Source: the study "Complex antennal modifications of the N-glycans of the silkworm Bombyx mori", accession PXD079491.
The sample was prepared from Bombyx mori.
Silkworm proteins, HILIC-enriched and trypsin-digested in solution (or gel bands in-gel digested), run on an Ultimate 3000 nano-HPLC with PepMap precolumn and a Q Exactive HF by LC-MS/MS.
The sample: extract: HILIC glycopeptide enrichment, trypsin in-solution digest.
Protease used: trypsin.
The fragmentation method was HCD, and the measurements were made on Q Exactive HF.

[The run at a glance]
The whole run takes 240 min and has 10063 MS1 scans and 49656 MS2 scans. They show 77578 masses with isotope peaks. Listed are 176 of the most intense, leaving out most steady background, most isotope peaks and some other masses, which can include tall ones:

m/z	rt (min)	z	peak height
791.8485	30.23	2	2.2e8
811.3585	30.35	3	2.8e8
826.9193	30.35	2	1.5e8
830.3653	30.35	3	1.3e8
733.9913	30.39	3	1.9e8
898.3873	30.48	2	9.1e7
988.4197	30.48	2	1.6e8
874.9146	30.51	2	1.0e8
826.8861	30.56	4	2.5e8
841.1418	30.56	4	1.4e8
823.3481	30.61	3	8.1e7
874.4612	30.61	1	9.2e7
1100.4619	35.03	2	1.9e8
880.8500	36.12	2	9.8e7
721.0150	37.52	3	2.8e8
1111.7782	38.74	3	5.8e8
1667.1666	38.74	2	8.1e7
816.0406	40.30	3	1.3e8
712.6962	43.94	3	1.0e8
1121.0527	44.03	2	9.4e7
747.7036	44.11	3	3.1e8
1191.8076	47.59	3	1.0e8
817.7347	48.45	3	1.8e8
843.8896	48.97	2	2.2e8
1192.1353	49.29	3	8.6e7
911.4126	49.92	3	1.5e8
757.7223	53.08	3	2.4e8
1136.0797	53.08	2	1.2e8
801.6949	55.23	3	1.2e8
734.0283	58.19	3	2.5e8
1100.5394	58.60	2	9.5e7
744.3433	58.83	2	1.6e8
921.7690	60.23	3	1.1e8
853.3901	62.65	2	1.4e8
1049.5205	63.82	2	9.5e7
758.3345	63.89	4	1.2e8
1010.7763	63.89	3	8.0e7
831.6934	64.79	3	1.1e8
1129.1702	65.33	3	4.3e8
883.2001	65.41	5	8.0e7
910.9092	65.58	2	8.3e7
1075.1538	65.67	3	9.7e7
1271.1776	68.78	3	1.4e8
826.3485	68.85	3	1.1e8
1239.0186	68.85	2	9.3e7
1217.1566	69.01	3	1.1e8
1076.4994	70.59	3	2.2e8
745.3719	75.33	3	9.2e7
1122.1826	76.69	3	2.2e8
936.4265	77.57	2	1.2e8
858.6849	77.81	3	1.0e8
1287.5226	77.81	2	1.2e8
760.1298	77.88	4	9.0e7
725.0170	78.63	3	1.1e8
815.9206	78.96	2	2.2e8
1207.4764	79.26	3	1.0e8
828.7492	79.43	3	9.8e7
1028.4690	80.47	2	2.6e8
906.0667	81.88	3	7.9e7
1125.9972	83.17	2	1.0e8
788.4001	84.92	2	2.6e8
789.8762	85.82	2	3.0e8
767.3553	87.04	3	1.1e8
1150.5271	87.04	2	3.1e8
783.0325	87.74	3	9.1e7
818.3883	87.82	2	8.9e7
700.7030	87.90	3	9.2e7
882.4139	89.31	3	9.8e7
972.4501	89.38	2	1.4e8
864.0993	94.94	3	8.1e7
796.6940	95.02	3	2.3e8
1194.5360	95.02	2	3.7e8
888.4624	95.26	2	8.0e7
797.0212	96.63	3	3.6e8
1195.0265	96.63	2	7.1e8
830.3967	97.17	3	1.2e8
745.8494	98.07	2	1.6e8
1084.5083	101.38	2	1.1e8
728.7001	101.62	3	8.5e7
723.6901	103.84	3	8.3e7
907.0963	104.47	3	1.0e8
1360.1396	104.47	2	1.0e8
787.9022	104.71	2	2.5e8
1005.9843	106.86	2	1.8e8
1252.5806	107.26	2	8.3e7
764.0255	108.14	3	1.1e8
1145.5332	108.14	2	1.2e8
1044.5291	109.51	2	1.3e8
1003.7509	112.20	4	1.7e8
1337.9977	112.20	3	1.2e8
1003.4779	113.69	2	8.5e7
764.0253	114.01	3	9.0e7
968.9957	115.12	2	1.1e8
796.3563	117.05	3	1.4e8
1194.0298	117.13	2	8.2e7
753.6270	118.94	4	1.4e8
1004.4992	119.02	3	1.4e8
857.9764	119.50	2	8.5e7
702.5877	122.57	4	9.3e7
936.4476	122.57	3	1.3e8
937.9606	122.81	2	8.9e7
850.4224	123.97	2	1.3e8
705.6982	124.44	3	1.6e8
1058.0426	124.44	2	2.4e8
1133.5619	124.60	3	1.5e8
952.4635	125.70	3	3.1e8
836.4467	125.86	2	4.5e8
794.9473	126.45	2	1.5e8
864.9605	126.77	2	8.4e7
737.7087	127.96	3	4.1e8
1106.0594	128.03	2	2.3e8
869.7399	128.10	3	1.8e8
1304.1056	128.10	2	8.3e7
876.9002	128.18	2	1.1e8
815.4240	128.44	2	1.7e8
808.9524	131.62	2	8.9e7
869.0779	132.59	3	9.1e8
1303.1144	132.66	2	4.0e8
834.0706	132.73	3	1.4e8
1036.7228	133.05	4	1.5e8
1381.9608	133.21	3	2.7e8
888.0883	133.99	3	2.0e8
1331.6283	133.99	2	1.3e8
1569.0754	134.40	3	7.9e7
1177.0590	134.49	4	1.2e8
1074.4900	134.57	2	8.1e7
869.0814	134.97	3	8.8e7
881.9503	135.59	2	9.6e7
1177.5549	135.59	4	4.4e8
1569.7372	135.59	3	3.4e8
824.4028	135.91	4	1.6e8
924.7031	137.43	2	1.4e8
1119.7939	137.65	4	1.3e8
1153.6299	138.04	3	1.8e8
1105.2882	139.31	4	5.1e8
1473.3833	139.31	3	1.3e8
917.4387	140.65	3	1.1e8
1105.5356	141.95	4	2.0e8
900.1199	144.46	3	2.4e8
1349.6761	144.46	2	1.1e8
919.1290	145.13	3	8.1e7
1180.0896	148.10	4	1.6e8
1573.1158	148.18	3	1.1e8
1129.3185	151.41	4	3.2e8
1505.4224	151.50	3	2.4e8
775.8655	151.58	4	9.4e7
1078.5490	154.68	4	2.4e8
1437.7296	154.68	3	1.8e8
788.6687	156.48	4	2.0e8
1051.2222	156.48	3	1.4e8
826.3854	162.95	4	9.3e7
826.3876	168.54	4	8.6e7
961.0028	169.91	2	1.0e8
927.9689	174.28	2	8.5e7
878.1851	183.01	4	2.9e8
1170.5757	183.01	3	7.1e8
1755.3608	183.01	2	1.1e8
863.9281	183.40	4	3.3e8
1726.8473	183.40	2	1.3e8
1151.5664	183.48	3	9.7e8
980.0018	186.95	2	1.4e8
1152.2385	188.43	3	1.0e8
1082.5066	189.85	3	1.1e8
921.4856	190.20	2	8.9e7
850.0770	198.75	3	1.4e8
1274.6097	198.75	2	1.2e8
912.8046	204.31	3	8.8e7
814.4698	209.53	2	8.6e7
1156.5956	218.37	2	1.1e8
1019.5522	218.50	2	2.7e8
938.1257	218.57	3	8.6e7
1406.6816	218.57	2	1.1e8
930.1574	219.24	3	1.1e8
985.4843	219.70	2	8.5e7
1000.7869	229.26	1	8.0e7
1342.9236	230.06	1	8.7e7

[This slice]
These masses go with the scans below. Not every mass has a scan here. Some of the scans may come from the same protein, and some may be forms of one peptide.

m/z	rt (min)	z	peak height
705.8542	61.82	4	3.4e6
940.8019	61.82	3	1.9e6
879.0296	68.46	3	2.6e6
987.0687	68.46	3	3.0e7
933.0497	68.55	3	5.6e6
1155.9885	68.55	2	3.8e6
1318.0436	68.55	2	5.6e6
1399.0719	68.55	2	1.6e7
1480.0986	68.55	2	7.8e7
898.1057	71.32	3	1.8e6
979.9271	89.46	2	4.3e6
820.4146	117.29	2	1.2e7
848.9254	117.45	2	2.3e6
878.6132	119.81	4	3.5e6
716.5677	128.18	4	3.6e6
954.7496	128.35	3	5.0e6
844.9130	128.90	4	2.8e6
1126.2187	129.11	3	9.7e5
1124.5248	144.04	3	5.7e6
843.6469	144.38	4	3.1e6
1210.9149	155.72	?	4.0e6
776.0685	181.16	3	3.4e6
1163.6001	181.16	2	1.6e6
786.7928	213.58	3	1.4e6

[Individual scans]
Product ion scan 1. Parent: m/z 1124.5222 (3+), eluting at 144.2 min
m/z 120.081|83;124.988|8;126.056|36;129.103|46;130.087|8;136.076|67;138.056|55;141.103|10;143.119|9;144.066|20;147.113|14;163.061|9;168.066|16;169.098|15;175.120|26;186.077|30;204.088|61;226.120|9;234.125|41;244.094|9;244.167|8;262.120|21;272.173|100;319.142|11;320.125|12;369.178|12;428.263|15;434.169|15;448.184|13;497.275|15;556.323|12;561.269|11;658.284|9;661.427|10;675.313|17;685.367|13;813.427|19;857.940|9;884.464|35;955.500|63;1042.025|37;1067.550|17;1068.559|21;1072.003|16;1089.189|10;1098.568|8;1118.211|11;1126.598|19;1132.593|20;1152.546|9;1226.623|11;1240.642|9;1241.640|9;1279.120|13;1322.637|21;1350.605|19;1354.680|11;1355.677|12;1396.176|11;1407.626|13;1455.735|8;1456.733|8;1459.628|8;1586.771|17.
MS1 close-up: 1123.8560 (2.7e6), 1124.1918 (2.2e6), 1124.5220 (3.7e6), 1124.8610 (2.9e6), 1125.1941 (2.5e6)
Candidates:
* NFGDFFSGGSC[Carbamidomethyl]LPGVDKPENNPSGDDVSSLKK	0.90
Protein: Transferrin (692564, O97158)
What each peak is: 120.081 -> F immonium, 129.103 -> y1-H2O, 234.125 -> a2, 1042.025 -> y20 2+, 1322.637 -> y26 2+, 262.120 -> b2, 1132.593 -> y11, 1586.771 -> y15, 497.275 -> int(PGVDK), 434.169 -> b4, 147.113 -> y1, 1279.120 -> y25 2+, 369.178 -> int(PGVD), 320.125 -> int(FGD), 319.142 -> b3, 1396.176 -> y27 2+, 661.427 -> y6, 857.940 -> y16 2+, 130.087 -> y1-NH3, 1098.568 -> y21 2+

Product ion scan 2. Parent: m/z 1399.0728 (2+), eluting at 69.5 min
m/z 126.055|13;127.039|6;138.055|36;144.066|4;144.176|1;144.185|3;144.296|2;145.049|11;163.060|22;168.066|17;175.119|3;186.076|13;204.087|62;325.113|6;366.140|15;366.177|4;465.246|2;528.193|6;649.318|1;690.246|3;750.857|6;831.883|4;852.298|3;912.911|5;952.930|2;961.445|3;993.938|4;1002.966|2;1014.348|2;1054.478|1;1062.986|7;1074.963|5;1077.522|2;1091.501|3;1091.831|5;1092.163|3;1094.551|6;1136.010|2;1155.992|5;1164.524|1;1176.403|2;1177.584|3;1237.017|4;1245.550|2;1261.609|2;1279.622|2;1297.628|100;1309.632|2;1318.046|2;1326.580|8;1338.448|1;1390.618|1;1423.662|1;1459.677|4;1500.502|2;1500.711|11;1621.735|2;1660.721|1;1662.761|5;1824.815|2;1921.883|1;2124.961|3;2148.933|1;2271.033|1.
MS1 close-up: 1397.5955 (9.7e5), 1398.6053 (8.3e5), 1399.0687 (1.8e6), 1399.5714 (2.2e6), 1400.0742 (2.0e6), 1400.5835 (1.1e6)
Candidates: not identified

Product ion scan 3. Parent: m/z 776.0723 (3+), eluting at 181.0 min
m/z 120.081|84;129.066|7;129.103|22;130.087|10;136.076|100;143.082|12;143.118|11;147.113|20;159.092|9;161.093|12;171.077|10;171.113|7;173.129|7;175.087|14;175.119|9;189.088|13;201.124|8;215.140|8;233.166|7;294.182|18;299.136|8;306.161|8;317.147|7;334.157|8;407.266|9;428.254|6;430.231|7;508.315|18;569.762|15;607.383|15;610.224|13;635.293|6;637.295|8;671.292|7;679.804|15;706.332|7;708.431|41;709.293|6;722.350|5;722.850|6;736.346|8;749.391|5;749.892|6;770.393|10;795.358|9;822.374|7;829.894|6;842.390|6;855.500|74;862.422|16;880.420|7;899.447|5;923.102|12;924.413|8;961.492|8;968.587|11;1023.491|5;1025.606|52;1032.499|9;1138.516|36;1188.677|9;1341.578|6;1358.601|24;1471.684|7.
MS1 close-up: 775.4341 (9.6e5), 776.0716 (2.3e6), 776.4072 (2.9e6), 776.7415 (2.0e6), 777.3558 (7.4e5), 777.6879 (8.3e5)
Candidates:
* STQLVHQDNDYGLFTVTLFK	0.99
Protein: V-type proton ATPase subunit C (692828, Q2F673)
What each peak is: 136.076 -> Y immonium, 120.081 -> F immonium, 855.500 -> y7, 1025.606 -> y9, 708.431 -> y6, 1138.516 -> b10, 1358.601 -> b12, 129.103 -> y1-H2O, 147.113 -> y1, 294.182 -> y2, 508.315 -> y4, 607.383 -> y5, 569.762 -> b10 2+, 679.804 -> b12 2+, 189.088 -> b2, 161.093 -> a2, 143.118 -> int(GL-CO), 968.587 -> y8, 770.393 -> precursor-NH3 3+, 171.077 -> b2-H2O, 130.087 -> y1-NH3, 407.266 -> y3, 1188.677 -> y10, 736.346 -> b13 2+, 299.136 -> b3-H2O, 215.140 -> int(TL), 201.124 -> int(TV), 430.231 -> b4, 171.113 -> int(GL), 1471.684 -> b13, 671.292 -> b12-NH3 2+, 317.147 -> b3, 173.129 -> int(TV-CO), 1341.578 -> b12-NH3, 428.254 -> y7 2+, 1023.491 -> b9, 899.447 -> y15 2+

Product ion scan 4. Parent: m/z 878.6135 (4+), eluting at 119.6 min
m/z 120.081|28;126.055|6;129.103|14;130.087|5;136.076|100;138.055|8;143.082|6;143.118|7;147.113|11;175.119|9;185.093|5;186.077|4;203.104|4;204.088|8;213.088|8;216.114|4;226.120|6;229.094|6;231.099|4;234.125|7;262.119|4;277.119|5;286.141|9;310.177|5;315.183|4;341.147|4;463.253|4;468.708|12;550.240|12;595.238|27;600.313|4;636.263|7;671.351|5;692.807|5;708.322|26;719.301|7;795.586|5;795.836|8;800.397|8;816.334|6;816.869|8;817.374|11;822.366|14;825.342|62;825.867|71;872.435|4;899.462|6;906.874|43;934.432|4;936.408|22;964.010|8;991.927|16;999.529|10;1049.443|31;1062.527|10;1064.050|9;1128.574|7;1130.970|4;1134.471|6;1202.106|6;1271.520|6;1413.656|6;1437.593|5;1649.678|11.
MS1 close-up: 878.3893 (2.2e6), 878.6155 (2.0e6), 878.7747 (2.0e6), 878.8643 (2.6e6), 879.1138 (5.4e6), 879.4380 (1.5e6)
Candidates: unknown
Some peaks fit a peptide that may have been co-isolated: ETFEEAGLRPQDVVYVEAHGTGTK (3+, m/z 878.44): 147.113 -> y1, 231.099 -> b2, 463.253 -> y5, 600.313 -> y6, 671.351 -> y7, 899.462 -> y9, 1062.527 -> y10

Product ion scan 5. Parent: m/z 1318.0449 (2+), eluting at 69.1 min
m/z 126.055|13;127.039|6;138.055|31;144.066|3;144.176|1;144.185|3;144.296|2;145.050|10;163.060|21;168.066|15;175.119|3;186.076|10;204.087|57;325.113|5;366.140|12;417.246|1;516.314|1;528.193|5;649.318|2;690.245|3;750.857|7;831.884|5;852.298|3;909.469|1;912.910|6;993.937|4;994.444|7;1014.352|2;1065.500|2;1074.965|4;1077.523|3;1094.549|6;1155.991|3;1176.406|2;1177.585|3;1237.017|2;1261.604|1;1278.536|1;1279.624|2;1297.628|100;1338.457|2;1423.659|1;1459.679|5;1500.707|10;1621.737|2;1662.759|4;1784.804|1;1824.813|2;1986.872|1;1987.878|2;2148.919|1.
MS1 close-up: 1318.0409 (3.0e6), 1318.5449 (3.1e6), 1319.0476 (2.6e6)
Candidates:
* AN[Glycan:HexNAc2Hex7]YTEVIER	0.90
Protein: Transferrin (692564, O97158)
What each peak is: 1297.628 -> Y1, 204.087 -> HexNAc, 138.055 -> HexNAc fragment, 168.066 -> HexNAc-2H2O, 366.140 -> HexHexNAc, 186.076 -> HexNAc-H2O, 1500.707 -> Y2, 994.444 -> Y5 2+ 13C, 750.857 -> Y2 2+, 1094.549 -> Y0, 912.910 -> Y4 2+, 528.193 -> Hex2HexNAc, 831.884 -> Y3 2+, 1662.759 -> Y3, 993.937 -> Y5 2+, 144.066 -> HexNAc fragment, 175.119 -> y1, 1824.813 -> Y4, 649.318 -> Y1 2+, 1987.878 -> Y5 13C, 1986.872 -> Y5, 516.314 -> y4, 417.246 -> y3, 909.469 -> y7

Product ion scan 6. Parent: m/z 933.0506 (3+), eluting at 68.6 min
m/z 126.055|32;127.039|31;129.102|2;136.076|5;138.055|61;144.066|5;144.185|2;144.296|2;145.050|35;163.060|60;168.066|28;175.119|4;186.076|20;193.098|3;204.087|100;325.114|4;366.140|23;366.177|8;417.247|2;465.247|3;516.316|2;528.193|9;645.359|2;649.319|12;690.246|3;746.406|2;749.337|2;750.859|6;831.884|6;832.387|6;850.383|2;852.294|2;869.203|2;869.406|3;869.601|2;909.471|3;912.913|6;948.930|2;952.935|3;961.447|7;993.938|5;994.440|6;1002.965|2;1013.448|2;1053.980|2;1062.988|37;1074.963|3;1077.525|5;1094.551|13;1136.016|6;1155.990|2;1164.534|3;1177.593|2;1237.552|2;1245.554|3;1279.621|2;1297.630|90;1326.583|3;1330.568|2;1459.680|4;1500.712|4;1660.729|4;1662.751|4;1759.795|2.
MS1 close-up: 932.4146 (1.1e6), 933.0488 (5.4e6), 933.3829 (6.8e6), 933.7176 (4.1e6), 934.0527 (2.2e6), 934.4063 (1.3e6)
Candidates:
* AN[Glycan:HexNAc2Hex8]YTEVIER	0.90
Protein: Transferrin (692564, O97158)
What each peak is: 204.087 -> HexNAc, 1297.630 -> Y1, 138.055 -> HexNAc fragment, 168.066 -> HexNAc-2H2O, 366.140 -> HexHexNAc, 186.076 -> HexNAc-H2O, 1094.551 -> Y0, 649.319 -> Y1 2+, 528.193 -> Hex2HexNAc, 832.387 -> Y3 2+ 13C, 912.913 -> Y4 2+, 994.440 -> Y5 2+ 13C, 750.859 -> Y2 2+, 831.884 -> Y3 2+, 144.066 -> HexNAc fragment, 136.076 -> Y immonium, 993.938 -> Y5 2+, 1662.751 -> Y3, 1500.712 -> Y2, 175.119 -> y1, 909.471 -> y7, 645.359 -> y5, 746.406 -> y6, 516.316 -> y4, 417.247 -> y3

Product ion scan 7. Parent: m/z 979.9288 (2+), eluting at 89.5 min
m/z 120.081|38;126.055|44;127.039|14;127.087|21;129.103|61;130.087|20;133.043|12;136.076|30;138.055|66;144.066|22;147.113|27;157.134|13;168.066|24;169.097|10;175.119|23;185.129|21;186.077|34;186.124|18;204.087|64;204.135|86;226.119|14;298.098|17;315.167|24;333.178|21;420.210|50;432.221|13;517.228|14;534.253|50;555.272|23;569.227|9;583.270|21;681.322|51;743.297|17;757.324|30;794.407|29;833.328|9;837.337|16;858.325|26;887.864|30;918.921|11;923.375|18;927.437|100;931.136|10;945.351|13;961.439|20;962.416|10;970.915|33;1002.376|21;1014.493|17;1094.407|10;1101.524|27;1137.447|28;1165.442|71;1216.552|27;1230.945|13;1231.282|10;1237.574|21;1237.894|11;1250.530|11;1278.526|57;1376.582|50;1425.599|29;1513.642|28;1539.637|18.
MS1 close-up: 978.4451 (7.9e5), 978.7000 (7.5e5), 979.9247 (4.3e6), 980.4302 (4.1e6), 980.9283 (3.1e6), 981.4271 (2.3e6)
Candidates:
* IATC[Carbamidomethyl]HC[Carbamidomethyl]DSGYLFNSEGK	0.99
Protein: TIL domain-containing protein (A0A8R1WIC0)
What each peak is: 204.135 -> y2, 1165.442 -> b10, 129.103 -> y1-H2O, 1278.526 -> b11, 681.322 -> y6, 534.253 -> y5, 1376.582 -> y12, 420.210 -> y4, 120.081 -> F immonium, 970.915 -> precursor-H2O 2+, 136.076 -> Y immonium, 887.864 -> y15 2+, 757.324 -> y13 2+, 1425.599 -> b12, 794.407 -> y7, 1513.642 -> y13, 1137.447 -> a10, 1216.552 -> y11, 147.113 -> y1, 1101.524 -> y10, 858.325 -> b7, 315.167 -> y3-H2O, 555.272 -> a5, 333.178 -> y3, 1002.376 -> b9, 583.270 -> b5, 185.129 -> b2, 130.087 -> y1-NH3, 923.375 -> y16 2+, 186.124 -> y2-H2O, 1539.637 -> b13, 743.297 -> b6, 298.098 -> int(C[Carbamidomethyl]H), 1014.493 -> y9, 837.337 -> y14 2+, 517.228 -> y5-NH3, 945.351 -> b8, 157.134 -> a2, 133.043 -> C(cam) immonium, 1250.530 -> a11

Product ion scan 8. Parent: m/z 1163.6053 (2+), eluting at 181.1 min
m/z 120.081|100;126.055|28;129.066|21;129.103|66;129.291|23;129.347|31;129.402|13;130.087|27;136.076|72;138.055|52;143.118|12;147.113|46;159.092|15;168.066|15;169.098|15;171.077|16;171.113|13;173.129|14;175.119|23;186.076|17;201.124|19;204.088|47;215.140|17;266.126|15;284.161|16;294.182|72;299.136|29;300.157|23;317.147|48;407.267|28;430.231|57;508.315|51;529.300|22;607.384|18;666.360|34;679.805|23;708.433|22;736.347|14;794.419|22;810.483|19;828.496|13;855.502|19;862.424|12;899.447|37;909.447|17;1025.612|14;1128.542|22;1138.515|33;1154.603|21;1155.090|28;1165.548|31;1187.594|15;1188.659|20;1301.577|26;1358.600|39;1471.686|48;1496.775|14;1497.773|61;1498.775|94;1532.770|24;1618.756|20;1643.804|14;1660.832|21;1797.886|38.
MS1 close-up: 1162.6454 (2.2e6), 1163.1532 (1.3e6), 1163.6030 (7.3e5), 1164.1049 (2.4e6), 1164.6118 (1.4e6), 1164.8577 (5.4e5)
Same neutral mass as scan 3, in a different charge state and at about the same time. Recurring here: scan 3's y2, y3, y4, y5, y6, y7, y9 and y15 2+.
Candidates:
* STQLVHQDNDYGLFTVTLFK	0.99
Protein: V-type proton ATPase subunit C (692828, Q2F673)
What each peak is: 120.081 -> F immonium, 136.076 -> Y immonium, 294.182 -> y2, 129.103 -> y1-H2O, 430.231 -> b4, 508.315 -> y4, 1471.686 -> b13, 317.147 -> b3, 147.113 -> y1, 1358.600 -> b12, 1797.886 -> y15, 899.447 -> y15 2+, 666.360 -> b6, 1138.515 -> b10, 299.136 -> b3-H2O, 407.267 -> y3, 1155.090 -> precursor-NH3 2+, 130.087 -> y1-NH3, 1301.577 -> b11, 1532.770 -> y13, 679.805 -> b12 2+, 529.300 -> b5, 708.433 -> y6, 794.419 -> b7, 1660.832 -> y14, 1618.756 -> b14, 201.124 -> int(TV), 855.502 -> y7, 607.384 -> y5, 909.447 -> b8, 215.140 -> int(TL), 171.077 -> b2-H2O, 266.126 -> int(HQ), 1025.612 -> y9, 173.129 -> int(TV-CO), 736.347 -> b13 2+, 1643.804 -> y14-NH3, 171.113 -> int(GL), 143.118 -> int(GL-CO)

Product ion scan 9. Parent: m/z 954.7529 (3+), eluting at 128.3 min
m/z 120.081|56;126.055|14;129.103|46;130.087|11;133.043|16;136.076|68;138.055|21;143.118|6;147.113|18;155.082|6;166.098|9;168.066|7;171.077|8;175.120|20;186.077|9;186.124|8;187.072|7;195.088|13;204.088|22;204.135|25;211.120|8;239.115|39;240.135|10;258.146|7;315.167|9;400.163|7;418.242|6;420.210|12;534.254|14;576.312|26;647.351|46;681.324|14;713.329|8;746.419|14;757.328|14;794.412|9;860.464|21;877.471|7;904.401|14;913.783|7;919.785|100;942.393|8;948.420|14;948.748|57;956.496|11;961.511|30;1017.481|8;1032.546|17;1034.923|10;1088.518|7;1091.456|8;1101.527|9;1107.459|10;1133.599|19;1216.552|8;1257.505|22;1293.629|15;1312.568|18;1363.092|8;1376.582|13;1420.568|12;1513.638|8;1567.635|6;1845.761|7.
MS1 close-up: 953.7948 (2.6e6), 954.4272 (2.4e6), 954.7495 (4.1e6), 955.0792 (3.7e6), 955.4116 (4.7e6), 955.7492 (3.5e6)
Against scan 7, this peptide measures about 903.39 Da heavier. The peaks in common include scan 7's y4, y5, y6, y7, y10, y11, y12 and y13. Moved by the same mass: that scan's b2 to 1088.518 (b10 here).
Candidates:
* HTSC[Carbamidomethyl]VTAFIATC[Carbamidomethyl]HC[Carbamidomethyl]DSGYLFNSEGK	0.99
Protein: TIL domain-containing protein (A0A8R1WIC0)
What each peak is: 136.076 -> Y immonium, 948.748 -> precursor-H2O 3+, 120.081 -> F immonium, 129.103 -> y1-H2O, 239.115 -> b2, 204.135 -> y2, 1312.568 -> y23 2+, 147.113 -> y1, 133.043 -> C(cam) immonium, 757.328 -> b7, 681.324 -> y6, 534.254 -> y5, 904.401 -> b8, 1376.582 -> y12, 420.210 -> y4, 130.087 -> y1-NH3, 1034.923 -> b18 2+, 794.412 -> y7, 1101.527 -> y10, 315.167 -> y3-H2O, 1363.092 -> y24 2+, 211.120 -> a2, 1017.481 -> b9, 186.124 -> y2-H2O, 1216.552 -> y11, 1091.456 -> b19 2+, 1513.638 -> y13, 1845.761 -> y16, 187.072 -> int(EG), 1088.518 -> b10

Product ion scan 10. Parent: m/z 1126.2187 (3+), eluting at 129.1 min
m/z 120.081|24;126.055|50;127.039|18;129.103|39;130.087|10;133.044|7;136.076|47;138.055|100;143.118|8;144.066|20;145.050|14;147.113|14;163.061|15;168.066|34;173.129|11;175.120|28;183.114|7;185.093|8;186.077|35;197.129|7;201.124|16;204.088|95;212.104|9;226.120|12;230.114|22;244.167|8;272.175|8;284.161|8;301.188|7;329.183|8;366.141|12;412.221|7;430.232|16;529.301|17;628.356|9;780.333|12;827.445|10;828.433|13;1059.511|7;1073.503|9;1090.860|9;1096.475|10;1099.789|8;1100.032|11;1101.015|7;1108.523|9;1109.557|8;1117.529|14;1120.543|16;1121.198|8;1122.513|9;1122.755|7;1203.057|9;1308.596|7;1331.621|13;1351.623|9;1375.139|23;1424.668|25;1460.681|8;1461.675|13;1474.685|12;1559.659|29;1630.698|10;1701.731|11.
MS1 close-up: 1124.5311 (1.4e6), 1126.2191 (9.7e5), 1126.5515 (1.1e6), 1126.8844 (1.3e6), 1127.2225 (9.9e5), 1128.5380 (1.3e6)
Candidates:
* VTTQVVSGTVTQLDFVAAPTGEESHYQC[Carbamidomethyl]HSK	0.90
Protein: Cysteine proteinase (A0A8R2C5E0)
What each peak is: 136.076 -> Y immonium, 129.103 -> y1-H2O, 1559.659 -> y13, 1424.668 -> y26 2+, 120.081 -> F immonium, 1375.139 -> y25 2+, 529.301 -> b5, 201.124 -> b2, 1120.543 -> precursor-NH3 3+, 430.232 -> b4, 147.113 -> y1, 1331.621 -> y24 2+, 780.333 -> y13 2+, 1701.731 -> y15, 173.129 -> a2, 130.087 -> y1-NH3, 1630.698 -> y14, 1203.057 -> y21 2+, 329.183 -> int(TQV), 284.161 -> b3-H2O, 133.044 -> C(cam) immonium, 183.114 -> b2-H2O, 412.221 -> b4-H2O, 1059.511 -> y29 3+

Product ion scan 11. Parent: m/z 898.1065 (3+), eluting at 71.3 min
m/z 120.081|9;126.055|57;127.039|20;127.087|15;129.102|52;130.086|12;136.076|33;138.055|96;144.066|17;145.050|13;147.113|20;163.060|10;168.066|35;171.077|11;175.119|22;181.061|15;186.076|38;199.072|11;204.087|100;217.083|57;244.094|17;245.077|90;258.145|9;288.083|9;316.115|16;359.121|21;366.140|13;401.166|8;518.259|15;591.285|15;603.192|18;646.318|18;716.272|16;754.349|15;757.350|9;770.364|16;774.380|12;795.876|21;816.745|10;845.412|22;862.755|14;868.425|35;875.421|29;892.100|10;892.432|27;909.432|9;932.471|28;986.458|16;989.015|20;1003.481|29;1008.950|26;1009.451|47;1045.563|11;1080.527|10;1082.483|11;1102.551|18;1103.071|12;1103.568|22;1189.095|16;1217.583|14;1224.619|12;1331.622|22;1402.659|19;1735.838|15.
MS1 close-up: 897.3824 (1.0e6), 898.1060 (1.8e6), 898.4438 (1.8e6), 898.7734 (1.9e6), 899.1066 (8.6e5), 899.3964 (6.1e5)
Candidates:
* DEAGDDIIKPVHANDVQTQQNQEK	0.99
Protein: Cysteine proteinase (A0A8R2C5E0)
What each peak is: 245.077 -> b2, 217.083 -> a2, 129.102 -> y1-H2O, 868.425 -> y15 2+, 875.421 -> y7, 1003.481 -> y8, 932.471 -> y16 2+, 892.432 -> precursor-NH3 3+, 845.412 -> b16 2+, 1331.622 -> y11, 1103.568 -> y19 2+ 13C, 359.121 -> int(AGDD), 795.876 -> b15 2+, 989.015 -> y17 2+, 147.113 -> y1, 1402.659 -> y12, 646.318 -> y5, 1102.551 -> y9, 603.192 -> b6, 244.094 -> int(AGD), 316.115 -> b3, 986.458 -> y8-NH3, 1189.095 -> y21 2+, 770.364 -> y13 2+, 716.272 -> b7, 1735.838 -> y15, 518.259 -> y4, 1217.583 -> y10, 1103.071 -> y19 2+, 774.380 -> y6, 1224.619 -> y22 2+, 130.086 -> y1-NH3, 1045.563 -> y18 2+, 892.100 -> precursor-H2O 3+, 816.745 -> y22 3+, 288.083 -> int(GDD), 258.145 -> y2-H2O, 909.432 -> b17 2+, 757.350 -> y6-NH3, 401.166 -> int(GDDI)

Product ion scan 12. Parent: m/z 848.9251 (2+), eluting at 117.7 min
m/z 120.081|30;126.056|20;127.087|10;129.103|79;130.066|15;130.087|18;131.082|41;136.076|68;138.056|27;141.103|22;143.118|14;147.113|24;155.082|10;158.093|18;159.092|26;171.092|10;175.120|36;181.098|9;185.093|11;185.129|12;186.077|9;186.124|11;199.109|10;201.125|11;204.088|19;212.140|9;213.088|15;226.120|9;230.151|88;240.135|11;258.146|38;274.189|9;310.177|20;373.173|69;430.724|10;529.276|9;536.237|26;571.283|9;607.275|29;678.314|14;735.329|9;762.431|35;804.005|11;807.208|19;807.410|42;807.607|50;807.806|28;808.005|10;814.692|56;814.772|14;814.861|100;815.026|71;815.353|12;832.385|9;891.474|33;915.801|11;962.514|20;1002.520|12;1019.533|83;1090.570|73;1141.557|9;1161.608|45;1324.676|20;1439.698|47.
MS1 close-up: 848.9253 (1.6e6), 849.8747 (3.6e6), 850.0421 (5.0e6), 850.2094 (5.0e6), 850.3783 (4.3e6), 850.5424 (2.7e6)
Candidates:
* [Carbamidomethyl]-TVDYAAGAEGFNAVVR	0.65
Protein: Putative cuticle protein (BmorCPR64, C0H6Q6), if the peptide is right
What each peak is: 230.151 -> a2, 1019.533 -> y10, 1090.570 -> y11, 373.173 -> b3, 136.076 -> Y immonium, 1439.698 -> y14, 1161.608 -> y12, 131.082 -> a1, 258.146 -> b2, 175.120 -> y1, 762.431 -> y7, 891.474 -> y8, 120.081 -> F immonium, 607.275 -> b5, 536.237 -> b4, 1324.676 -> y13, 962.514 -> y9, 158.093 -> y1-NH3, 678.314 -> b6, 240.135 -> b2-H2O, 735.329 -> b7, 274.189 -> y2

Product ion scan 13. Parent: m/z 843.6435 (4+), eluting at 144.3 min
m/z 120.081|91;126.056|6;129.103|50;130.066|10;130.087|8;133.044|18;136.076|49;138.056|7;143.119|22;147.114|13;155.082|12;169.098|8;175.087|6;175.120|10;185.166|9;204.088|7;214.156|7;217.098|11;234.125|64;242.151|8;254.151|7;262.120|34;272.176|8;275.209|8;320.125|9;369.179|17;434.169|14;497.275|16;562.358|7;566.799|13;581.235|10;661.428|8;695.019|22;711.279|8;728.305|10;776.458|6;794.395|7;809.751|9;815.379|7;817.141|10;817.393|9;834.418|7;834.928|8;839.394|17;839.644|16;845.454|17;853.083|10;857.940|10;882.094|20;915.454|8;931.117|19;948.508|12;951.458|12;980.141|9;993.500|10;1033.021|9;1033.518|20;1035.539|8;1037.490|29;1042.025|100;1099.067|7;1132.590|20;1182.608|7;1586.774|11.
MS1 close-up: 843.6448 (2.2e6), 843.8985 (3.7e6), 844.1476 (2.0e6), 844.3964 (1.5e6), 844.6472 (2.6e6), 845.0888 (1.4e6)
Same neutral mass as scan 1, in a different charge state and at about the same time. Shared peaks include scan 1's b2, b4, y1, y6, y11, y15, y16 2+ and y20 2+.
Candidates:
* NFGDFFSGGSC[Carbamidomethyl]LPGVDKPENNPSGDDVSSLKK	0.99
Protein: Transferrin (692564, O97158)
What each peak is: 1042.025 -> y20 2+, 120.081 -> F immonium, 234.125 -> a2, 129.103 -> y1-H2O, 262.120 -> b2, 1037.490 -> y30 3+, 695.019 -> y20 3+, 1132.590 -> y11, 1033.518 -> y20-NH3 2+, 882.094 -> y26 3+, 931.117 -> y27 3+, 133.044 -> C(cam) immonium, 369.179 -> int(PGVD), 839.394 -> precursor-NH3 4+, 839.644 -> precursor-NH3 4+ 13C, 497.275 -> int(PGVDK), 434.169 -> b4, 147.114 -> y1, 566.799 -> y11 2+, 155.082 -> int(PG), 948.508 -> y9, 1586.774 -> y15, 993.500 -> y19 2+, 581.235 -> b5, 728.305 -> b6, 857.940 -> y16 2+, 853.083 -> y25 3+, 980.141 -> y28 3+, 320.125 -> int(FGD), 1033.021 -> y20-H2O 2+, 915.454 -> y17 2+, 661.428 -> y6, 711.279 -> b6-NH3, 1035.539 -> y10, 130.087 -> y1-NH3, 275.209 -> y2, 254.151 -> int(PGV), 562.358 -> y5, 776.458 -> y7

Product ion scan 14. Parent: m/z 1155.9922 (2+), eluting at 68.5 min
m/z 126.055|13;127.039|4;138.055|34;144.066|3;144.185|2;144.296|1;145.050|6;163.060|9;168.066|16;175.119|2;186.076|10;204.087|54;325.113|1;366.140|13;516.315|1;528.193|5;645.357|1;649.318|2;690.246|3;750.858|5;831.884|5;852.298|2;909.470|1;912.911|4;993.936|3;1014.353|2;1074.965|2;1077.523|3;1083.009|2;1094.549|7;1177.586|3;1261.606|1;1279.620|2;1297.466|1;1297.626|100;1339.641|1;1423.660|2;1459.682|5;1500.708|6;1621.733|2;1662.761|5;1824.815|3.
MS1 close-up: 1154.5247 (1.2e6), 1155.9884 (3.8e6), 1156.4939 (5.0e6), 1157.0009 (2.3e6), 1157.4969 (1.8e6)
Candidates:
* AN[Glycan:HexNAc2Hex5]YTEVIER	0.90
Protein: Transferrin (692564, O97158)
What each peak is: 1297.626 -> Y1, 204.087 -> HexNAc, 138.055 -> HexNAc fragment, 168.066 -> HexNAc-2H2O, 366.140 -> HexHexNAc, 186.076 -> HexNAc-H2O, 1094.549 -> Y0, 1500.708 -> Y2, 750.858 -> Y2 2+, 528.193 -> Hex2HexNAc, 831.884 -> Y3 2+, 1662.761 -> Y3, 912.911 -> Y4 2+, 993.936 -> Y5 2+, 144.066 -> HexNAc fragment, 1824.815 -> Y4, 649.318 -> Y1 2+, 175.119 -> y1, 516.315 -> y4, 909.470 -> y7, 645.357 -> y5

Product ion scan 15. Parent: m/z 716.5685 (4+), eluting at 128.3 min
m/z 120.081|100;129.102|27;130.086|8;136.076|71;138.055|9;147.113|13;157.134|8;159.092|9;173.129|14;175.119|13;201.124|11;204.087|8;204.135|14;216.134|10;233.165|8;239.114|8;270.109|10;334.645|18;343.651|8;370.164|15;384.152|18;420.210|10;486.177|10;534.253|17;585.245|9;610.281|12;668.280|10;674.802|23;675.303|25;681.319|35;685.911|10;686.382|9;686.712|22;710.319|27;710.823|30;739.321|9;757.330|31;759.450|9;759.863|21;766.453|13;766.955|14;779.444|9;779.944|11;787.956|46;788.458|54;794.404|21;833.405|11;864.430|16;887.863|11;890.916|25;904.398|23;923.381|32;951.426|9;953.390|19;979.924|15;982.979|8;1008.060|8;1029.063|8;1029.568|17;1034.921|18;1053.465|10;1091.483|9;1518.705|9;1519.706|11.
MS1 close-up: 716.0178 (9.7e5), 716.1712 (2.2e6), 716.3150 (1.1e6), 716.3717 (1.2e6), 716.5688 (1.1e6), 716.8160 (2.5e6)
Candidates:
* HTSC[Carbamidomethyl]VTAFIATC[Carbamidomethyl]HC[Carbamidomethyl]DSGYLFNSEGK as its M+1 isotope	0.99
Protein: TIL domain-containing protein (A0A8R1WIC0)
What each peak is: 120.081 -> F immonium, 136.076 -> Y immonium, 681.319 -> y6, 923.381 -> y16 2+, 757.330 -> b7, 129.102 -> y1-H2O, 675.303 -> b12 2+, 904.398 -> b8, 794.404 -> y7, 953.390 -> b17 2+, 1034.921 -> b18 2+, 334.645 -> b6-H2O 2+, 534.253 -> y5, 979.924 -> y17 2+, 370.164 -> b7-H2O 2+, 173.129 -> int(VT-CO), 204.135 -> y2, 147.113 -> y1, 201.124 -> int(VT), 887.863 -> y15 2+, 420.210 -> y4, 668.280 -> b6-H2O, 486.177 -> b4, 1053.465 -> y18 2+, 585.245 -> b5, 739.321 -> b7-H2O, 343.651 -> b6 2+, 130.086 -> y1-NH3, 239.114 -> b2

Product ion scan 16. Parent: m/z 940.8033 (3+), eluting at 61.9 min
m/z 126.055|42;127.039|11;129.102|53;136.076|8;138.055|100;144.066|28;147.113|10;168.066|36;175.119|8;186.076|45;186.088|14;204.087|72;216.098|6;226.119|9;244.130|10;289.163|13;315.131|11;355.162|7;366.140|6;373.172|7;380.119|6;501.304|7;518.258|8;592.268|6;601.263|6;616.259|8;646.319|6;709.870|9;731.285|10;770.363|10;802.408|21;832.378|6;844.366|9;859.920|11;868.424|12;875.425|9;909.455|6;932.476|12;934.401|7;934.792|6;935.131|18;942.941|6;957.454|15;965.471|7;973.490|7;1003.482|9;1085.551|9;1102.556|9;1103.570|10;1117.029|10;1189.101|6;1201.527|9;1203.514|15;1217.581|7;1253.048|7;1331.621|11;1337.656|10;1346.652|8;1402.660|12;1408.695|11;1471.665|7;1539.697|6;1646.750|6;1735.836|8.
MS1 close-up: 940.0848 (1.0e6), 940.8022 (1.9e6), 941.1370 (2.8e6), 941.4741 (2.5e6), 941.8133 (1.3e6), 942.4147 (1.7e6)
Against scan 11, this peptide measures about 128.09 Da heavier. The peaks in common include that scan's y10, y11, y12, y13 2+, y15, y15 2+, y16 2+ and y21 2+. Moved by the same mass, divided by the ion's charge: scan 11's b2 to 373.172 (b3 here), b6 to 731.285 (b7 here), b7 to 844.366 (b8 here), b15 2+ to 859.920 (b16 2+ here), b16 2+ to 909.455 (b17 2+ here).
Candidates:
* KDEAGDDIIKPVHANDVQTQQNQEK	0.99
Protein: Cysteine proteinase (A0A8R2C5E0)
What each peak is: 129.102 -> y1-H2O, 802.408 -> b15 2+, 935.131 -> precursor-NH3 3+, 957.454 -> b9, 868.424 -> y15 2+, 932.476 -> y16 2+, 1402.660 -> y12, 859.920 -> b16 2+, 1331.621 -> y11, 770.363 -> y13 2+, 244.130 -> b2, 1337.656 -> b24 2+, 731.285 -> b7, 147.113 -> y1, 226.119 -> b2-H2O, 1003.482 -> y8, 709.870 -> b13 2+, 1085.551 -> b10, 844.366 -> b8, 875.425 -> y7, 1102.556 -> y9, 1735.836 -> y15, 518.258 -> y4, 616.259 -> b6, 1346.652 -> y24 2+, 355.162 -> b3-H2O, 373.172 -> b3, 1217.581 -> y10, 973.490 -> b18 2+, 934.792 -> precursor-H2O 3+, 1189.101 -> y21 2+, 909.455 -> b17 2+, 646.319 -> y5

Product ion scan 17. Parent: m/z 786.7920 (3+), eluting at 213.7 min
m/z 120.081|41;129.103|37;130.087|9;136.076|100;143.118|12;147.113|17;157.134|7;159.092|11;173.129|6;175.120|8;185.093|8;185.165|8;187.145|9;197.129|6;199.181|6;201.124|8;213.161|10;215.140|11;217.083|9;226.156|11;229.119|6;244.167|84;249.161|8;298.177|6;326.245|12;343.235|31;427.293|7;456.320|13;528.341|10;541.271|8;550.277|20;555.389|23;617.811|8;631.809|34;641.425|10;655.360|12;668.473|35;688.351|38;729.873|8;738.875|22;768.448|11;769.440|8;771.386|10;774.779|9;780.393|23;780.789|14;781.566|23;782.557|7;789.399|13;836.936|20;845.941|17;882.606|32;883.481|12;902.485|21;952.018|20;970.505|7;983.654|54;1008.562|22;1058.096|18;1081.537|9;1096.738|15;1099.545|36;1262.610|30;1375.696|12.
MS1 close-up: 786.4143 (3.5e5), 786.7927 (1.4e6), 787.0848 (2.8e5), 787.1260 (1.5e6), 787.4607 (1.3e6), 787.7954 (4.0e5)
Candidates:
* KEHFILDSEYLTTLLVIVPK	0.99
Protein: V-type proton ATPase subunit C (692828, Q2F673)
What each peak is: 136.076 -> Y immonium, 244.167 -> y2, 983.654 -> y9, 120.081 -> F immonium, 688.351 -> b11 2+, 129.103 -> y1-H2O, 1099.545 -> b9, 668.473 -> y6, 631.809 -> b10 2+, 882.606 -> y8, 343.235 -> y3, 1262.610 -> b10, 780.393 -> b13-H2O 2+, 555.389 -> y5, 738.875 -> b12 2+, 1008.562 -> b17 2+, 902.485 -> b15 2+, 550.277 -> b9 2+, 952.018 -> b16 2+, 836.936 -> b14-H2O 2+, 1058.096 -> b18 2+, 147.113 -> y1, 845.941 -> b14 2+, 1096.738 -> y10, 780.789 -> precursor-H2O 3+, 789.399 -> b13 2+, 456.320 -> y4, 1375.696 -> b11, 326.245 -> int(LLV), 655.360 -> b5, 768.448 -> b6, 215.140 -> int(LT), 226.156 -> y2-H2O, 213.161 -> int(LV), 130.087 -> y1-NH3, 1081.537 -> b9-H2O, 187.145 -> int(LT-CO), 217.083 -> int(SE), 201.124 -> int(LD-CO), 729.873 -> b12-H2O 2+, 541.271 -> b9-H2O 2+, 185.165 -> int(LV-CO), 427.293 -> int(TLLV), 970.505 -> b8, 229.119 -> int(LD), 197.129 -> int(VP)

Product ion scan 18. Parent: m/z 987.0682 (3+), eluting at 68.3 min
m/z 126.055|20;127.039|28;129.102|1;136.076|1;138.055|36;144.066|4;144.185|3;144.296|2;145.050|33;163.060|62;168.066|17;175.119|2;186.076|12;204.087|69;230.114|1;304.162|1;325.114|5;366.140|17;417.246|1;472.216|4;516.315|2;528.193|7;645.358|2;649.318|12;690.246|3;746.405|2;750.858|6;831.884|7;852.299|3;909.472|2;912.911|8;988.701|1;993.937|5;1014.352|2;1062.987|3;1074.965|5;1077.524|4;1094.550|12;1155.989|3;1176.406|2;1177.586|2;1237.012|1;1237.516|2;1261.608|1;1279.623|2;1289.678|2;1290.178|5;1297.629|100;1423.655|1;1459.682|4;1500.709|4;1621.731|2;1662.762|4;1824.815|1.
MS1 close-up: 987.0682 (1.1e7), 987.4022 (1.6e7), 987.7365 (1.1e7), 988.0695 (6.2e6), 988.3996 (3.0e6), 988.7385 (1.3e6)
Candidates:
* AN[Glycan:HexNAc2Hex9]YTEVIER	0.90
Protein: Transferrin (692564, O97158)
What each peak is: 1297.629 -> Y1, 204.087 -> HexNAc, 138.055 -> HexNAc fragment, 168.066 -> HexNAc-2H2O, 366.140 -> HexHexNAc, 186.076 -> HexNAc-H2O, 649.318 -> Y1 2+, 1094.550 -> Y0, 912.911 -> Y4 2+, 528.193 -> Hex2HexNAc, 831.884 -> Y3 2+, 750.858 -> Y2 2+, 993.937 -> Y5 2+, 1500.709 -> Y2, 144.066 -> HexNAc fragment, 1662.762 -> Y3, 175.119 -> y1, 909.472 -> y7, 746.405 -> y6, 645.358 -> y5, 516.315 -> y4, 1824.815 -> Y4, 417.246 -> y3, 136.076 -> Y immonium, 304.162 -> y2

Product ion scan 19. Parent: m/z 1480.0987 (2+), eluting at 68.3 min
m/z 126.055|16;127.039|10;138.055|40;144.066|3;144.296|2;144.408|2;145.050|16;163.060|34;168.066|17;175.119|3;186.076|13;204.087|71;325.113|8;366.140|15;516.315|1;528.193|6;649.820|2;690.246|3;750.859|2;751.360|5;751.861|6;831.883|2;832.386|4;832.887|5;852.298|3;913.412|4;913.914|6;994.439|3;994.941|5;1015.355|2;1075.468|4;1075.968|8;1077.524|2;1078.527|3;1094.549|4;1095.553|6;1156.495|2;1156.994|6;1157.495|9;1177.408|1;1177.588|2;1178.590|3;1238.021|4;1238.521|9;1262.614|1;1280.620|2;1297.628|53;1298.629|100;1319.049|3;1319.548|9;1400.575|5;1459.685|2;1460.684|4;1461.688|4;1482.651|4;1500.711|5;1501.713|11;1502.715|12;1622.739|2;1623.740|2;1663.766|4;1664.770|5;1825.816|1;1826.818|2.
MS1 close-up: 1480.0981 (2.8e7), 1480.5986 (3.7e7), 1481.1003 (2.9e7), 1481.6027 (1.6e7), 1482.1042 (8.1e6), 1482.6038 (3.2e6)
Candidates:
* AN[Glycan:HexNAc2Hex9]YTEVIER	0.90
Protein: Transferrin (692564, O97158)
What each peak is: 204.087 -> HexNAc, 1297.628 -> Y1, 138.055 -> HexNAc fragment, 168.066 -> HexNAc-2H2O, 366.140 -> HexHexNAc, 186.076 -> HexNAc-H2O, 528.193 -> Hex2HexNAc, 1500.711 -> Y2, 1094.549 -> Y0, 144.066 -> HexNAc fragment, 175.119 -> y1, 750.859 -> Y2 2+, 831.883 -> Y3 2+, 516.315 -> y4

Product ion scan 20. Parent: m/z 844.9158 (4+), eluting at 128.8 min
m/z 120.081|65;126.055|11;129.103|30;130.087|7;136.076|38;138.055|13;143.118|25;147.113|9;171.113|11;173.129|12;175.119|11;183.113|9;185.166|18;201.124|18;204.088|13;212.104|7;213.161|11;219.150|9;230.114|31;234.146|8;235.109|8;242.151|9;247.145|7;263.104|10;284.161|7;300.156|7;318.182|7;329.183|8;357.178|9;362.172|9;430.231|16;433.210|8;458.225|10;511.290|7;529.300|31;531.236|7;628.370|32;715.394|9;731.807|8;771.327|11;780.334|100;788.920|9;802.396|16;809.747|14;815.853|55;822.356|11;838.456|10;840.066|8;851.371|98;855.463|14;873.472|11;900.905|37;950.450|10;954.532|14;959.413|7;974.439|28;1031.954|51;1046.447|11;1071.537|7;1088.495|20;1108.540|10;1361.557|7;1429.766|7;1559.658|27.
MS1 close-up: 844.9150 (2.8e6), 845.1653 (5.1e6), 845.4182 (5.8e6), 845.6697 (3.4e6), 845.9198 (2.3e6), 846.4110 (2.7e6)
The same neutral mass as scan 10, at another charge and at about the same time. The peaks in common include that scan's b2, b4, b5, y1, y13 and y13 2+.
Candidates:
* VTTQVVSGTVTQLDFVAAPTGEESHYQC[Carbamidomethyl]HSK	0.99
Protein: Cysteine proteinase (A0A8R2C5E0)
What each peak is: 780.334 -> y13 2+, 851.371 -> y15 2+, 120.081 -> F immonium, 815.853 -> y14 2+, 1031.954 -> y18 2+, 136.076 -> Y immonium, 900.905 -> y16 2+, 628.370 -> b6, 230.114 -> int(TQ), 529.300 -> b5, 129.103 -> y1-H2O, 974.439 -> y17 2+, 1559.658 -> y13, 143.118 -> int(VA-CO), 1088.495 -> y19 2+, 201.124 -> b2, 430.231 -> b4, 954.532 -> b10-H2O, 855.463 -> b9-H2O, 173.129 -> a2, 822.356 -> y6, 171.113 -> int(VA), 771.327 -> y13-H2O 2+, 873.472 -> b9, 1046.447 -> y8, 263.104 -> int(DF), 458.225 -> int(TQLD), 362.172 -> int(DFV), 715.394 -> b7, 147.113 -> y1, 242.151 -> int(QL), 219.150 -> int(FV-CO), 357.178 -> int(QLD), 183.113 -> b2-H2O, 235.109 -> int(DF-CO), 433.210 -> int(DFVA), 329.183 -> int(TQV), 234.146 -> y2, 731.807 -> y12 2+, 212.104 -> int(TQ-H2O), 959.413 -> y7, 511.290 -> b5-H2O, 284.161 -> b3-H2O, 531.236 -> y4, 1429.766 -> b14, 1361.557 -> y11, 247.145 -> int(FV), 318.182 -> int(FVA), 130.087 -> y1-NH3

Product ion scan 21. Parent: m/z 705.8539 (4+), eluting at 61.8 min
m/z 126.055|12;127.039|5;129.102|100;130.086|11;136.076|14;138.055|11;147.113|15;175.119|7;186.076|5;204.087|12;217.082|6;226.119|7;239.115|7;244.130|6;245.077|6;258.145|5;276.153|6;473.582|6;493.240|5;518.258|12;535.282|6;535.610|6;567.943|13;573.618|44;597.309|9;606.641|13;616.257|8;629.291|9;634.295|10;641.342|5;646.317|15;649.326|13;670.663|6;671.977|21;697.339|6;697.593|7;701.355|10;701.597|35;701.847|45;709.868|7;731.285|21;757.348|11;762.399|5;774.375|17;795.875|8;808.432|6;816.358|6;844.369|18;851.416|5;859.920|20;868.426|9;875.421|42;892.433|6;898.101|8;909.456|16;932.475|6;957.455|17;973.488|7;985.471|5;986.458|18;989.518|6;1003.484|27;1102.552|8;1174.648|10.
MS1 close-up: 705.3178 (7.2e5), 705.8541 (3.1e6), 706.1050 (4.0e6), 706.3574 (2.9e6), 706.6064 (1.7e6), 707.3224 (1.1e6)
Same neutral mass as scan 16, in a different charge state and at about the same time. The peaks in common include that scan's y1, y4, y5, y7, y8, y9, y15 2+ and y16 2+.
Candidates:
* KDEAGDDIIKPVHANDVQTQQNQEK	0.99
Protein: Cysteine proteinase (A0A8R2C5E0)
What each peak is: 129.102 -> y1-H2O, 701.847 -> precursor-NH3 4+ 13C, 573.618 -> b16 3+, 875.421 -> y7, 701.597 -> precursor-NH3 4+, 1003.484 -> y8, 731.285 -> b7, 859.920 -> b16 2+, 844.369 -> b8, 986.458 -> y8-NH3, 774.375 -> y6, 957.455 -> b9, 909.456 -> b17 2+, 646.317 -> y5, 147.113 -> y1, 606.641 -> b17 3+, 649.326 -> b18 3+, 518.258 -> y4, 757.348 -> y6-NH3, 130.086 -> y1-NH3, 634.295 -> int(PVHAND), 701.355 -> precursor-H2O 4+, 629.291 -> y5-NH3, 868.426 -> y15 2+, 1102.552 -> y9, 898.101 -> y24 3+, 616.257 -> b6, 709.868 -> b13 2+, 973.488 -> b18 2+, 226.119 -> b2-H2O, 244.130 -> b2, 217.082 -> int(DE-CO), 932.475 -> y16 2+, 245.077 -> int(DE), 473.582 -> b13 3+, 276.153 -> y2, 641.342 -> b12 2+, 258.145 -> y2-H2O, 851.416 -> b16-NH3 2+, 493.240 -> y8-H2O 2+, 985.471 -> y8-H2O

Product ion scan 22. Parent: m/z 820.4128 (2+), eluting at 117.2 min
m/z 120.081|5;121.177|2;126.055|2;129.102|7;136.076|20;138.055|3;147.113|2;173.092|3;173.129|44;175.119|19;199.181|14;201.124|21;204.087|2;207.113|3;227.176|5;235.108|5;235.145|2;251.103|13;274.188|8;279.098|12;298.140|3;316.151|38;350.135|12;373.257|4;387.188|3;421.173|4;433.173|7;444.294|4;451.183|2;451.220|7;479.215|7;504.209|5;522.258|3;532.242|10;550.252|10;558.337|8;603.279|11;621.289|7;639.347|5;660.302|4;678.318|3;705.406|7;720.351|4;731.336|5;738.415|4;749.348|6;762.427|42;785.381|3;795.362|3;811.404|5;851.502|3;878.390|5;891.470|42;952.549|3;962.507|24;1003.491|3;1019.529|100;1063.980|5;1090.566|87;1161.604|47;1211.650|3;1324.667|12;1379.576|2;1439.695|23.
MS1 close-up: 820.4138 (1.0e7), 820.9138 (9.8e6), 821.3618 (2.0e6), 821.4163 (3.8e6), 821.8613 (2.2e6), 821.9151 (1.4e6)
Candidates:
* TVDYAAGAEGFNAVVR	0.99
Protein: Putative cuticle protein (BmorCPR64, C0H6Q6)
What each peak is: 1019.529 -> y10, 1090.566 -> y11, 1161.604 -> y12, 173.129 -> a2, 891.470 -> y8, 762.427 -> y7, 316.151 -> b3, 962.507 -> y9, 1439.695 -> y14, 201.124 -> b2, 136.076 -> Y immonium, 175.119 -> y1, 251.103 -> int(DY-CO), 1324.667 -> y13, 279.098 -> int(DY), 350.135 -> int(DYA), 603.279 -> b6-H2O, 532.242 -> b5-H2O, 550.252 -> b5, 274.188 -> y2, 558.337 -> y5, 479.215 -> b4, 621.289 -> b6, 705.406 -> y6, 451.220 -> a4, 749.348 -> b8, 811.404 -> precursor-H2O 2+, 878.390 -> b9, 731.336 -> b8-H2O, 235.108 -> int(YA), 120.081 -> F immonium, 720.351 -> y14 2+, 373.257 -> y3, 660.302 -> b7-H2O, 444.294 -> y4, 421.173 -> int(DYAA), 207.113 -> int(YA-CO), 678.318 -> b7, 522.258 -> a5, 298.140 -> b3-H2O

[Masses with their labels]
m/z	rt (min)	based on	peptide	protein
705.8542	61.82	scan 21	KDEAGDDIIKPVHANDVQTQQNQEK	Cysteine proteinase (A0A8R2C5E0)
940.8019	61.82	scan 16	KDEAGDDIIKPVHANDVQTQQNQEK	Cysteine proteinase (A0A8R2C5E0)
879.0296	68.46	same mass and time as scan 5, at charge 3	AN[Glycan:HexNAc2Hex7]YTEVIER	Transferrin (O97158)
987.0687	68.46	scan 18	AN[Glycan:HexNAc2Hex9]YTEVIER	Transferrin (O97158)
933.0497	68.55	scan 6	AN[Glycan:HexNAc2Hex8]YTEVIER	Transferrin (O97158)
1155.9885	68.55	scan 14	AN[Glycan:HexNAc2Hex5]YTEVIER	Transferrin (O97158)
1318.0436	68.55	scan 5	AN[Glycan:HexNAc2Hex7]YTEVIER	Transferrin (O97158)
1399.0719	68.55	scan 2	unlabelled	-
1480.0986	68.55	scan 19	AN[Glycan:HexNAc2Hex9]YTEVIER	Transferrin (O97158)
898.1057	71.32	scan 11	DEAGDDIIKPVHANDVQTQQNQEK	Cysteine proteinase (A0A8R2C5E0)
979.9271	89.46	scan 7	IATC[Carbamidomethyl]HC[Carbamidomethyl]DSGYLFNSEGK	TIL domain-containing protein (A0A8R1WIC0)
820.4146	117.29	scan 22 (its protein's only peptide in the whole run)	TVDYAAGAEGFNAVVR	BmorCPR64 (rests on one peptide)
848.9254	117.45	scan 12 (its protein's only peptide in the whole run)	[Carbamidomethyl]-TVDYAAGAEGFNAVVR (uncertain)	BmorCPR64, if the peptide is right (rests on one peptide)
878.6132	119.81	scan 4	unlabelled	-
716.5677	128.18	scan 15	HTSC[Carbamidomethyl]VTAFIATC[Carbamidomethyl]HC[Carbamidomethyl]DSGYLFNSEGK as its M+1 isotope	TIL domain-containing protein (A0A8R1WIC0)
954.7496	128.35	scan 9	HTSC[Carbamidomethyl]VTAFIATC[Carbamidomethyl]HC[Carbamidomethyl]DSGYLFNSEGK	TIL domain-containing protein (A0A8R1WIC0)
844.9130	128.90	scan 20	VTTQVVSGTVTQLDFVAAPTGEESHYQC[Carbamidomethyl]HSK	Cysteine proteinase (A0A8R2C5E0)
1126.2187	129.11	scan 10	VTTQVVSGTVTQLDFVAAPTGEESHYQC[Carbamidomethyl]HSK	Cysteine proteinase (A0A8R2C5E0)
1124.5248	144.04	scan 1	NFGDFFSGGSC[Carbamidomethyl]LPGVDKPENNPSGDDVSSLKK	Transferrin (O97158)
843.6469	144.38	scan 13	NFGDFFSGGSC[Carbamidomethyl]LPGVDKPENNPSGDDVSSLKK	Transferrin (O97158)
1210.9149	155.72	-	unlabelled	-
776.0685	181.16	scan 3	STQLVHQDNDYGLFTVTLFK	V-type proton ATPase subunit C (Q2F673)
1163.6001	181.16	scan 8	STQLVHQDNDYGLFTVTLFK	V-type proton ATPase subunit C (Q2F673)
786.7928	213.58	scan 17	KEHFILDSEYLTTLLVIVPK	V-type proton ATPase subunit C (Q2F673)

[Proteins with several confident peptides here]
- Scans 1, 5, 6, 13, 14, 18 and 19: 2 peptides of Transferrin (692564, O97158). These scans cover residues 354-362 and 509-540 of its 681 residues.
- Scans 3, 8 and 17: 2 peptides of V-type proton ATPase subunit C (692828, Q2F673). These scans cover residues 171-190 and 211-230 of its 386 residues.
- Scans 7, 9 and 15: 2 peptides of TIL domain-containing protein (A0A8R1WIC0). These scans cover residues 118-142 of its 149 residues.
- Scans 10, 11, 16, 20 and 21: 3 peptides of Cysteine proteinase (A0A8R2C5E0). These scans cover residues 294-318 and 1025-1055 of its 1999 residues.